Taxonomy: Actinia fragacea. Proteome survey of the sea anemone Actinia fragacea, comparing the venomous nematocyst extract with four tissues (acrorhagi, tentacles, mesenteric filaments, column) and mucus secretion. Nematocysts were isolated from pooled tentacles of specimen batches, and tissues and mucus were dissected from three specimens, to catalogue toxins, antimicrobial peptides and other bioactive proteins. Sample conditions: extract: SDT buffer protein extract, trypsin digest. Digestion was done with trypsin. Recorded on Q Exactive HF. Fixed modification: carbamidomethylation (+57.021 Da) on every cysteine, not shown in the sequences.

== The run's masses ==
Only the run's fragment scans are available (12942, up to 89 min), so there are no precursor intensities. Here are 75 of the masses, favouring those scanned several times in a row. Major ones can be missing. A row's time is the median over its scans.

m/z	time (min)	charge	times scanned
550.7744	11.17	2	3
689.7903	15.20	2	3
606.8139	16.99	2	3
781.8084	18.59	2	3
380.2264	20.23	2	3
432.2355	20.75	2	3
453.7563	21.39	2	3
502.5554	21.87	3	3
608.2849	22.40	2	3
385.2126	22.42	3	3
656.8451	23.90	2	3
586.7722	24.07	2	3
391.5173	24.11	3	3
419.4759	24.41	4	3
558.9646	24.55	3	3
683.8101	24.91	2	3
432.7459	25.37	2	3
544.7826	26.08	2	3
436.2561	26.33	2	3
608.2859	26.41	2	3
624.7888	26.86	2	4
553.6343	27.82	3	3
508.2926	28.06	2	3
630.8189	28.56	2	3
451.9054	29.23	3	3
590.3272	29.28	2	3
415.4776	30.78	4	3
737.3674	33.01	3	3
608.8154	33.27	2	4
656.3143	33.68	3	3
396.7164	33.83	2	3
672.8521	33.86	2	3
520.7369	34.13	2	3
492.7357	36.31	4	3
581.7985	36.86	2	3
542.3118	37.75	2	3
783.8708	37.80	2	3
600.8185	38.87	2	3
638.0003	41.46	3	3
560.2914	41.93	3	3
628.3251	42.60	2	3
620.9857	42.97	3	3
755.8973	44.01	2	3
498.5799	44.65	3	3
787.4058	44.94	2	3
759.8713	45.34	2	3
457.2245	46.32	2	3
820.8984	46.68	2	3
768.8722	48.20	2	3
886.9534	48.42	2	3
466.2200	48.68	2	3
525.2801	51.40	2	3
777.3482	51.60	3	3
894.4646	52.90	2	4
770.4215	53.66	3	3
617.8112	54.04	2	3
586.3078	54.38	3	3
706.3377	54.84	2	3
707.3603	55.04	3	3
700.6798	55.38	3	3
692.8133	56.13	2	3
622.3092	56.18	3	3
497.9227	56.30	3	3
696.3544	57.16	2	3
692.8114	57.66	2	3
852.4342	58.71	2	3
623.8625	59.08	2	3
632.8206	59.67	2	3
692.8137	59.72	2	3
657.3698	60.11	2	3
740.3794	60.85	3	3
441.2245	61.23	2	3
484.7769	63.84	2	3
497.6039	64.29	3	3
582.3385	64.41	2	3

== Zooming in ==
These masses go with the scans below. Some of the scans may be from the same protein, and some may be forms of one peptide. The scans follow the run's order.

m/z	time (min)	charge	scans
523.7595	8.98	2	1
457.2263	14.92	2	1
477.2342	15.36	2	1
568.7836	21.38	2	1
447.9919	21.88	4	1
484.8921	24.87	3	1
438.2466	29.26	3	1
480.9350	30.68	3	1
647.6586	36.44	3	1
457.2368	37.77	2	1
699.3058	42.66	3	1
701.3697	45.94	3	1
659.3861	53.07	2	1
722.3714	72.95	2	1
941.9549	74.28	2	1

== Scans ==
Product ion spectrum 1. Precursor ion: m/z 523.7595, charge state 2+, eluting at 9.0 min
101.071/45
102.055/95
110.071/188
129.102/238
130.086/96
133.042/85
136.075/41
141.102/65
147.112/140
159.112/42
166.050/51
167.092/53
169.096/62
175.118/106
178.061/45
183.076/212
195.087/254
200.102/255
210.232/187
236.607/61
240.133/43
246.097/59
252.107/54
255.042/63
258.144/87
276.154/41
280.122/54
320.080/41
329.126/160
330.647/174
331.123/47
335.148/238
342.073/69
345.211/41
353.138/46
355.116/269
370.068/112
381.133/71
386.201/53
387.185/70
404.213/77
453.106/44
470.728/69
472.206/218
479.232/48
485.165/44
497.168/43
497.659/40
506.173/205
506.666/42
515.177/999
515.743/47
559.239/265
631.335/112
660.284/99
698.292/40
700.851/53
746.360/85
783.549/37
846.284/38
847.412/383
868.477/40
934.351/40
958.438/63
Peptide: AQTDNLQEK [99%]
What each peak is: [(847.412, "y7"), (200.102, "b2"), (129.102, "y1-H2O"), (183.076, "b2-NH3"), (147.112, "y1"), (631.335, "y5"), (130.086, "y1-NH3"), (102.055, "Imm-E"), (258.144, "y2-H2O"), (746.360, "y6"), (404.213, "y3"), (387.185, "y3-NH3"), (958.438, "y8-NH3"), (386.201, "y3-H2O"), (479.232, "y8-H2O^2"), (331.123, "int(TDN)"), (101.071, "Imm-Q"), (276.154, "y2")]

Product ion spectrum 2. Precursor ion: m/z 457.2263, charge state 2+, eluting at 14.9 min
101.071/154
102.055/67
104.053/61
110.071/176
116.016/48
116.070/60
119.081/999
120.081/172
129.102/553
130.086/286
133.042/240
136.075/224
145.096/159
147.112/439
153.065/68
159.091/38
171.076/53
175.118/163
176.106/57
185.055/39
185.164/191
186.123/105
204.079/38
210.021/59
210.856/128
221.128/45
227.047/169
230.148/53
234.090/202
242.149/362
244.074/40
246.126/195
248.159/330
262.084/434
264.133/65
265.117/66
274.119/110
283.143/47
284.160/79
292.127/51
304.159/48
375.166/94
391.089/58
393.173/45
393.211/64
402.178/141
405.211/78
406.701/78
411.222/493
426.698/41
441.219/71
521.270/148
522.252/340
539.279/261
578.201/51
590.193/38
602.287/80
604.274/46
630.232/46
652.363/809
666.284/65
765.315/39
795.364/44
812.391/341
Peptide: TCLQYTK [99%]
What each peak is: [(652.363, "y5"), (129.102, "y1-H2O"), (411.222, "y3"), (147.112, "y1"), (262.084, "b2"), (242.149, "int(LQ)"), (812.391, "y6"), (522.252, "y4-NH3"), (248.159, "y2"), (130.086, "y1-NH3"), (539.279, "y4"), (133.042, "Imm-C(cam)"), (136.075, "Imm-Y"), (234.090, "a2"), (246.126, "int(CL-CO)"), (101.071, "Imm-Q"), (521.270, "y4-H2O"), (402.178, "int(CLQ)"), (274.119, "int(CL)"), (375.166, "b3"), (405.211, "int(LQY)"), (406.701, "y6^2"), (265.117, "int(YT)"), (264.133, "int(QY-CO)"), (666.284, "b5"), (393.211, "y3-H2O"), (230.148, "y2-H2O"), (292.127, "int(QY)"), (393.173, "int(QYT)"), (795.364, "y6-NH3"), (244.074, "b2-H2O")]

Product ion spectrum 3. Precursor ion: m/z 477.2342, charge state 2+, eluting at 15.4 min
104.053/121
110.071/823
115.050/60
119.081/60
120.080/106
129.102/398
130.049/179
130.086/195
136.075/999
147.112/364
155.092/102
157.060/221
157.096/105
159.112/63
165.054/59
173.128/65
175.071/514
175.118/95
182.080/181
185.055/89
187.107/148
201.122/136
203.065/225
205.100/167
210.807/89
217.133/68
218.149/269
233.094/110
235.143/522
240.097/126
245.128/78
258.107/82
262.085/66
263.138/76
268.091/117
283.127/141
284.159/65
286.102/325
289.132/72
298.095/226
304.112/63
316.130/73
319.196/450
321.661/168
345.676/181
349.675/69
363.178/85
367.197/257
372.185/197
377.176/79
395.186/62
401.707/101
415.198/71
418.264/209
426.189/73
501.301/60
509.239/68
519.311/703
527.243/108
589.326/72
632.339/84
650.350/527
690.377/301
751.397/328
Peptide: DSTMTVTAK [99%]
What each peak is: [(519.311, "y5"), (650.350, "y6"), (175.071, "a2"), (319.196, "y3"), (129.102, "y1-H2O"), (147.112, "y1"), (751.397, "y7"), (286.102, "b3-H2O"), (218.149, "y2"), (367.197, "y7-H2O^2"), (203.065, "b2"), (418.264, "y4"), (130.086, "y1-NH3"), (205.100, "int(TM-CO)"), (201.122, "y2-NH3"), (104.053, "Imm-M"), (233.094, "int(TM)"), (185.055, "b2-H2O"), (632.339, "y6-H2O"), (304.112, "b3"), (501.301, "y5-H2O")]

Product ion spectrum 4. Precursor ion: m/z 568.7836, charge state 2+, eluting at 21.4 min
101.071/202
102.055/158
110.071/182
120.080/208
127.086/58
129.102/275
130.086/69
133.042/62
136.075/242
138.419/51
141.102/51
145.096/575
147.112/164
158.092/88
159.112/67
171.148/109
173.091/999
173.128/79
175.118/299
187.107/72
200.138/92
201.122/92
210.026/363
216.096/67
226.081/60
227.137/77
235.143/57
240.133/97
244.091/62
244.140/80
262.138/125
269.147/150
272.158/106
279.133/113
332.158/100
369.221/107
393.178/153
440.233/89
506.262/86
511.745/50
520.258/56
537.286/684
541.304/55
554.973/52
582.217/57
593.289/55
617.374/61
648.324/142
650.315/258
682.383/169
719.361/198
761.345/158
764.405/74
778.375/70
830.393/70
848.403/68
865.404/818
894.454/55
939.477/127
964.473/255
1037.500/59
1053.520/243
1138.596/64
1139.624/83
Peptide: TAVSQGSLMDK [99%]
What each peak is: [(173.091, "b2"), (865.404, "y8"), (145.096, "a2"), (129.102, "y1-H2O"), (650.315, "y6"), (964.473, "y9"), (101.071, "Imm-Q"), (147.112, "y1"), (761.345, "y7-NH3"), (393.178, "y3"), (262.138, "y2"), (272.158, "b3"), (506.262, "y4"), (778.375, "y7"), (130.086, "y1-NH3"), (593.289, "y5")]

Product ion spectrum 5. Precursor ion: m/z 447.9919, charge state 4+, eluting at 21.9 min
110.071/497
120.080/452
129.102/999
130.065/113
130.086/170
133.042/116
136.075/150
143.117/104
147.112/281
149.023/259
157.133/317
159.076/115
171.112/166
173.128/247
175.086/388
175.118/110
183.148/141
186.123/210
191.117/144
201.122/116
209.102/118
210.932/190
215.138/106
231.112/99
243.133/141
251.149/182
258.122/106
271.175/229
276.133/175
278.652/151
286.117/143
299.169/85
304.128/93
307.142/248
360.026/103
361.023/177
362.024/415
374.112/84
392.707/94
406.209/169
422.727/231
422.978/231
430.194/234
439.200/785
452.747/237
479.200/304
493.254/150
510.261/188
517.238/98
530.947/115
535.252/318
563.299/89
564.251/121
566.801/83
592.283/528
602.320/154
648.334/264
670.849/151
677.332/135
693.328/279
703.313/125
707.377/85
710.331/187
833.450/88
Peptide: TPLHHAIDAGKIEVCK [99%]
What each peak is: [(129.102, "y1-H2O"), (110.071, "Imm-H"), (535.252, "y4"), (147.112, "y1"), (648.334, "y5"), (307.142, "y2"), (452.747, "y8^2"), (422.978, "y15^4 13C"), (422.727, "y15^4"), (510.261, "y9^2"), (130.086, "y1-NH3"), (406.209, "y3"), (171.112, "a2"), (602.320, "y11^2"), (670.849, "y12^2"), (493.254, "y13^3"), (133.042, "Imm-C(cam)"), (530.947, "y14^3"), (517.238, "y4-H2O"), (563.299, "y15^3"), (833.450, "y7"), (566.801, "y10^2")]

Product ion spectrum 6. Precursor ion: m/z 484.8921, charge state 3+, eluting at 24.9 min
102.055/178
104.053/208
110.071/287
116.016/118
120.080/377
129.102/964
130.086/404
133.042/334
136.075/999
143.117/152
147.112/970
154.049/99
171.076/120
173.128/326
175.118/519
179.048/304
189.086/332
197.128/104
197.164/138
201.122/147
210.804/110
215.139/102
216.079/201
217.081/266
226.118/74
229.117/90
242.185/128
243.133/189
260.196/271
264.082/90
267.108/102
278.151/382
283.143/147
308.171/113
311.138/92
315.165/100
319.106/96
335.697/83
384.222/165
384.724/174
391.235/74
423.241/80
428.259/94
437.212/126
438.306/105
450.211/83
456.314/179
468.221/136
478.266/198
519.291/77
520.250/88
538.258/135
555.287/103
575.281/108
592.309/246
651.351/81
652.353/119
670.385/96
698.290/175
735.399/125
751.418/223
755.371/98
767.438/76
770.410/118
Peptide: GIHETCYNSIMK [99%]
What each peak is: [(136.075, "Imm-Y"), (147.112, "y1"), (129.102, "y1-H2O"), (130.086, "y1-NH3"), (278.151, "y2"), (133.042, "Imm-C(cam)"), (110.071, "Imm-H"), (592.309, "y5"), (104.053, "Imm-M"), (478.266, "y4"), (102.055, "Imm-E"), (698.290, "b6"), (143.117, "a2"), (538.258, "b5"), (437.212, "b4"), (308.171, "b3"), (575.281, "y5-NH3"), (315.165, "int(NSI)"), (755.371, "y6"), (520.250, "b5-H2O"), (391.235, "y3")]

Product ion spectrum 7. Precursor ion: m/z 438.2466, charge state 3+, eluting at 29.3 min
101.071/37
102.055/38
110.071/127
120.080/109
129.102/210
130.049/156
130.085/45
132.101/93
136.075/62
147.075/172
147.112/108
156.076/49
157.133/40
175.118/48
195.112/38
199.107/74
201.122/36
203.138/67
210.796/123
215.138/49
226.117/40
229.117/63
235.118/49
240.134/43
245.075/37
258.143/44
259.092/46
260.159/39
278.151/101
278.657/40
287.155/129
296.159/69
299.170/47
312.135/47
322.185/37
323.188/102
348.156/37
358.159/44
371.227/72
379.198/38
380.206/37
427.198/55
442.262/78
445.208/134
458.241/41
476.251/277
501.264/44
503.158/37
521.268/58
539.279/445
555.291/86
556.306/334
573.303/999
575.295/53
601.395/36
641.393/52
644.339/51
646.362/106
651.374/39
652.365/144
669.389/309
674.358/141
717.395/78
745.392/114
Peptide: KEIANLAPPTMK [99%]
What each peak is: [(573.303, "y5"), (539.279, "b5-NH3"), (556.306, "b5"), (669.389, "b6"), (476.251, "y4"), (129.102, "y1-H2O"), (652.365, "b6-NH3"), (287.155, "y5^2"), (147.112, "y1"), (278.151, "y2"), (555.291, "y5-H2O"), (442.262, "b4"), (199.107, "int(PT)"), (371.227, "b3"), (296.159, "int(PPT)"), (427.198, "int(PPTM)"), (575.295, "b11-NH3^2"), (641.393, "a6"), (644.339, "y6"), (299.170, "int(IAN)"), (130.085, "y1-NH3"), (258.143, "b2"), (240.134, "b2-H2O"), (458.241, "y4-H2O"), (278.657, "b5^2"), (651.374, "b6-H2O"), (195.112, "int(PP)"), (102.055, "Imm-E"), (379.198, "y3")]

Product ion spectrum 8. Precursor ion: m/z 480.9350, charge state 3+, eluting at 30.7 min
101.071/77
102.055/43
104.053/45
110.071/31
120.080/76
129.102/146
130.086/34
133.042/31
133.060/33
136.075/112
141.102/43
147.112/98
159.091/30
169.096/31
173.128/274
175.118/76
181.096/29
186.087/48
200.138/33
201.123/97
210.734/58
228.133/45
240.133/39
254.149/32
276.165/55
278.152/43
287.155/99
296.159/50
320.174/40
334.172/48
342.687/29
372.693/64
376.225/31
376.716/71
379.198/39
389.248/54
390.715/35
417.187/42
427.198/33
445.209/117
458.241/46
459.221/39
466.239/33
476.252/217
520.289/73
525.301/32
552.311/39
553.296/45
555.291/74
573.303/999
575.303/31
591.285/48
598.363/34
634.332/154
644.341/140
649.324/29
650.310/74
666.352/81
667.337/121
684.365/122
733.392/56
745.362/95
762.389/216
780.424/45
Against scan 7, this peptide measures about 128.07 Da heavier. Recurring here: that scan's y1, y2, y3, y4, y5, y5^2 and y6. Shifted by that mass, divided by the ion's charge: that scan's b5 to 684.365 (b6 here), b5^2 to 342.687 (b6^2 here).
Peptide: QKEIANLAPPTMK [99%]
What each peak is: [(573.303, "y5"), (476.252, "y4"), (129.102, "y1-H2O"), (644.341, "y6"), (684.365, "b6"), (667.337, "b6-NH3"), (287.155, "y5^2"), (147.112, "y1"), (666.352, "b6-H2O"), (101.071, "a1"), (120.080, "b2-H2O^2"), (555.291, "y5-H2O"), (296.159, "int(PPT)"), (334.172, "b6-NH3^2"), (186.087, "int(AN)"), (458.241, "y4-H2O"), (104.053, "Imm-M"), (553.296, "b5-NH3"), (228.133, "int(NL)"), (780.424, "b7-NH3"), (102.055, "Imm-E"), (141.102, "int(AP-CO)"), (278.152, "y2"), (379.198, "y3"), (240.133, "b2-NH3"), (459.221, "y4-NH3"), (552.311, "b5-H2O"), (390.715, "b7-NH3^2"), (130.086, "y1-NH3"), (200.138, "int(NL-CO)"), (427.198, "int(PPTM)"), (169.096, "int(AP)"), (342.687, "b6^2"), (181.096, "y3-H2O^2")]

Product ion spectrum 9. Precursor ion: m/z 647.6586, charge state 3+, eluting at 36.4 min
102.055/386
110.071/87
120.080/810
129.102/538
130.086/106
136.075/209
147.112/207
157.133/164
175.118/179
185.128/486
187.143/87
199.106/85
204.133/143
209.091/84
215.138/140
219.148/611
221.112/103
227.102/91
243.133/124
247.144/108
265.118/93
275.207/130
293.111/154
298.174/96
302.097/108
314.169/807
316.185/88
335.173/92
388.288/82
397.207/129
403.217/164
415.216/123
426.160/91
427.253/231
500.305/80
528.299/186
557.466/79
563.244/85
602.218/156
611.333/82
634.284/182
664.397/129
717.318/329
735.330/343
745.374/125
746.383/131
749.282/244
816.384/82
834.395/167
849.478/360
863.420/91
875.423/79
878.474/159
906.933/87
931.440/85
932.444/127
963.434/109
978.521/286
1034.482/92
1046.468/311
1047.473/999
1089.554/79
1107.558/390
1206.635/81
Peptide: no confident match

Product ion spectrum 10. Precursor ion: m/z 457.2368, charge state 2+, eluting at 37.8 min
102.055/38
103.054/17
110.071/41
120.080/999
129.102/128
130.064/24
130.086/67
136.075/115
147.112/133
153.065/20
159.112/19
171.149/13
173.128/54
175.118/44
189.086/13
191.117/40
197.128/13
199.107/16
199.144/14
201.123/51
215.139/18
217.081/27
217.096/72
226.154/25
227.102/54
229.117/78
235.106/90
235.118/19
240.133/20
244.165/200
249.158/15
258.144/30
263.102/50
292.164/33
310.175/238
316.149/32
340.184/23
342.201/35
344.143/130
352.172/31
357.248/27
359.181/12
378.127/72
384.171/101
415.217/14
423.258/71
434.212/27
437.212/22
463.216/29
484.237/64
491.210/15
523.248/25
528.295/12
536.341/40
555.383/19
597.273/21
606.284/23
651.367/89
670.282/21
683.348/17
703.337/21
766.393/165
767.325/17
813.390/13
Peptide: FDDIIYK [99%]
What each peak is: [(120.080, "Imm-F"), (310.175, "y2"), (766.393, "y6"), (147.112, "y1"), (344.143, "int(DDI)"), (129.102, "y1-H2O"), (136.075, "Imm-Y"), (235.106, "a2"), (651.367, "y5"), (229.117, "int(DI)"), (378.127, "b3"), (423.258, "y3"), (130.086, "y1-NH3"), (201.123, "int(DI-CO)"), (263.102, "b2"), (536.341, "y4"), (342.201, "int(DII)"), (292.164, "y2-H2O"), (463.216, "a4"), (491.210, "b4")]

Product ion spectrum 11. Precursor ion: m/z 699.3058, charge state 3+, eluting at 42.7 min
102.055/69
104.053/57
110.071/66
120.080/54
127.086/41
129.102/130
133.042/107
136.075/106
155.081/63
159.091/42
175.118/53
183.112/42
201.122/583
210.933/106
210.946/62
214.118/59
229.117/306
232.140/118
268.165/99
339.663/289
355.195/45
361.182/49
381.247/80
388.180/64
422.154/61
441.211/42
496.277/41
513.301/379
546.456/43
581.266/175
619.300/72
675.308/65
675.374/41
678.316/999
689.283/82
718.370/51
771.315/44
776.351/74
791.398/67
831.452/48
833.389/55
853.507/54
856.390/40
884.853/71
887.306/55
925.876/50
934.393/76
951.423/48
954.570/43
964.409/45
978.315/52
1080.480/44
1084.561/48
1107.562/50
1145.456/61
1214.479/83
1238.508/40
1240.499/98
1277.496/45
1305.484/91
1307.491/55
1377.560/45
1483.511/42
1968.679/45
Peptide: DLVNNYHCECIPGYEGR [99%]
What each peak is: [(678.316, "y6"), (201.122, "a2"), (229.117, "b2"), (339.663, "y6^2"), (581.266, "y5"), (232.140, "y2"), (133.042, "Imm-C(cam)"), (136.075, "Imm-Y"), (268.165, "int(IPG)"), (1240.499, "y10"), (1305.484, "b10"), (689.283, "y11^2"), (934.393, "y15^2"), (884.853, "y14^2"), (102.055, "Imm-E"), (791.398, "y7"), (110.071, "Imm-H"), (155.081, "int(PG)"), (1145.456, "b9"), (214.118, "int(VN)"), (175.118, "y1"), (925.876, "y15-NH3^2"), (361.182, "y3"), (951.423, "y8"), (1377.560, "y11"), (1277.496, "a10"), (1080.480, "y9"), (127.086, "int(PG-CO)"), (856.390, "b7")]

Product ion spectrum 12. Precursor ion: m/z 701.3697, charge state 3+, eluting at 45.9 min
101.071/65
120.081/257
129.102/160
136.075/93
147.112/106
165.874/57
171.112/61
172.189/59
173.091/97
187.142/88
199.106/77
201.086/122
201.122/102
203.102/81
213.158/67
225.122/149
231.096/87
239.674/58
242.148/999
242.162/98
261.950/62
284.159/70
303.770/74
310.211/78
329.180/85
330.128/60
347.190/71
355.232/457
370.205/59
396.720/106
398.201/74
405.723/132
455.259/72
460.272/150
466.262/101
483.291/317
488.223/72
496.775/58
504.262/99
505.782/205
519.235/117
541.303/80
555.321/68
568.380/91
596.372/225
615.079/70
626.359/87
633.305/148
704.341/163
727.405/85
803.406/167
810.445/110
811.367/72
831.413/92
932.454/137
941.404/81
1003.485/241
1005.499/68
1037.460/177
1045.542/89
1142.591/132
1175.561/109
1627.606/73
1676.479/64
Peptide: no reliable match

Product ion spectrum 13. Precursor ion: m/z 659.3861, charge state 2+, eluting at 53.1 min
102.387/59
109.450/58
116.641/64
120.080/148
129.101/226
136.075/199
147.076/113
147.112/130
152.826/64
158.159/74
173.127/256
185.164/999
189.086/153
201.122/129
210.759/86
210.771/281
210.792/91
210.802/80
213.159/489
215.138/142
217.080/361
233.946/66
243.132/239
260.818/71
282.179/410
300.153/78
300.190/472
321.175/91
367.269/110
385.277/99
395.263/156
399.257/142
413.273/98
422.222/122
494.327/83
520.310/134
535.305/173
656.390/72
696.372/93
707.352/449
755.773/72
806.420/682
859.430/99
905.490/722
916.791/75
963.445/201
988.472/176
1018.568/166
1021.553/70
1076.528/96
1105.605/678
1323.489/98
Peptide: LVSIVVGDLTSSK [99%]
What each peak is: [(185.164, "a2"), (905.490, "y9"), (806.420, "y8"), (1105.605, "y11"), (213.159, "b2"), (300.190, "b3"), (707.352, "y7"), (282.179, "b3-H2O"), (173.127, "int(SI-CO)"), (129.101, "y1-H2O"), (535.305, "y5"), (1018.568, "y10"), (395.263, "b4-H2O"), (189.086, "int(TS)"), (215.138, "int(LT)"), (399.257, "int(VSIV)"), (147.112, "y1"), (201.122, "int(SI)"), (422.222, "y4"), (385.277, "a4"), (413.273, "b4"), (321.175, "y3"), (494.327, "b5-H2O")]

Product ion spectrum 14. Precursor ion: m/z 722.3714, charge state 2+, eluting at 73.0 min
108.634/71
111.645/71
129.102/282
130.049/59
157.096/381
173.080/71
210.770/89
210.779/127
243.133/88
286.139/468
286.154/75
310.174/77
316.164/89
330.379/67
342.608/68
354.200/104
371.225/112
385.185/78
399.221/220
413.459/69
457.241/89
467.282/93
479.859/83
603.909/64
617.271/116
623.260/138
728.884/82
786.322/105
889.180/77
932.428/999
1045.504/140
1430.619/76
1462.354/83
Peptide: GVELLPAFCFYK [99%]
What each peak is: [(932.428, "y7"), (286.139, "b3"), (157.096, "b2"), (129.102, "a2"), (399.221, "b4"), (1045.504, "y8"), (623.260, "int(PAFCF)"), (617.271, "y4"), (371.225, "a4"), (786.322, "int(PAFCFY)"), (316.164, "int(PAF)"), (457.241, "y3"), (243.133, "int(EL)"), (310.174, "y2")]

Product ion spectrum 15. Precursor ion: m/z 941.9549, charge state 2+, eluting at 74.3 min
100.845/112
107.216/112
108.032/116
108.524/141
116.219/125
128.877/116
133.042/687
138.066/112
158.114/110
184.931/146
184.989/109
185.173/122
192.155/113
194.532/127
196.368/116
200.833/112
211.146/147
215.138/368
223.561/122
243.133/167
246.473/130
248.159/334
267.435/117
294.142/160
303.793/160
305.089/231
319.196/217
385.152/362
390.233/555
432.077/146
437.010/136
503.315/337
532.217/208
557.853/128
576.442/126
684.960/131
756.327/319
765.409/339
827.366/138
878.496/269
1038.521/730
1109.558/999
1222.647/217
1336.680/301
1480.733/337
Peptide: EICGSNLACLFDIAATK [99%]
What each peak is: [(1109.558, "y10"), (1038.521, "y9"), (133.042, "Imm-C(cam)"), (390.233, "y4"), (215.138, "a2"), (385.152, "b3-H2O"), (765.409, "y7"), (503.315, "y5"), (1480.733, "y14"), (248.159, "y2"), (756.327, "b7-H2O"), (1336.680, "y12"), (878.496, "y8"), (305.089, "int(CGS)"), (319.196, "y3"), (1222.647, "y11"), (243.133, "b2"), (827.366, "b8-H2O")]

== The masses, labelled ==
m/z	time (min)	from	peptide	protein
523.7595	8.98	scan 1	AQTDNLQEK	HIV Tat-specific factor 1-like (A0A6P8IJX9)
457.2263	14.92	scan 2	TCLQYTK	Aminopeptidase (A0A6P8IPN2)
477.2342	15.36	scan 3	DSTMTVTAK	HIV Tat-specific factor 1-like (A0A6P8IJX9)
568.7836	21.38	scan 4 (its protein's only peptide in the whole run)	TAVSQGSLMDK	Coiled-coil domain-containing protein CG32809-like isoform X3 (A0A6P8IMI1) (rests on one peptide)
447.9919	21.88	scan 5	TPLHHAIDAGKIEVCK	Myotrophin-like (A0A6P8J7P5)
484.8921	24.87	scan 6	GIHETCYNSIMK	Actin, cytoplasmic-like (A0A6P8IJM9)
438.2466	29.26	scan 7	KEIANLAPPTMK	Actin, cytoplasmic-like (A0A6P8IJM9)
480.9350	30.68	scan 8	QKEIANLAPPTMK	Actin, cytoplasmic-like (A0A6P8IJM9)
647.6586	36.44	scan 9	not assigned	-
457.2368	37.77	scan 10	FDDIIYK	Aminopeptidase (A0A6P8IPN2)
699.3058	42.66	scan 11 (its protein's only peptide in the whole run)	DLVNNYHCECIPGYEGR	Fibropellin-1-like (A0A6P8IHM8) (rests on one peptide)
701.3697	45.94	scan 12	not assigned	-
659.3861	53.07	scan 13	LVSIVVGDLTSSK	Aminopeptidase (A0A6P8IPN2)
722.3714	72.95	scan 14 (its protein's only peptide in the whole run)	GVELLPAFCFYK	Thioredoxin-like (A0A6P8II32) (rests on one peptide)
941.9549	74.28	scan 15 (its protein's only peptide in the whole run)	EICGSNLACLFDIAATK	Mucin-like protein isoform X1 (A0A6P8I5K5) (rests on one peptide)

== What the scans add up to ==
- Scans 1 and 3: 2 peptides of HIV Tat-specific factor 1-like (LOC116301984, A0A6P8IJX9, Actinia tenebrosa). These scans cover residues 11-19 and 86-94 of its 202 residues.
- Scans 2, 10 and 13: 3 peptides of Aminopeptidase (LOC116303099, A0A6P8IPN2, Actinia tenebrosa). These scans cover residues 289-301, 478-484 and 769-775 of its 778 residues.
- Scans 6, 7 and 8: 3 peptides of Actin, cytoplasmic-like (LOC116301916, A0A6P8IJM9, Actinia tenebrosa). These scans cover residues 274-285 and 315-327 of its 376 residues.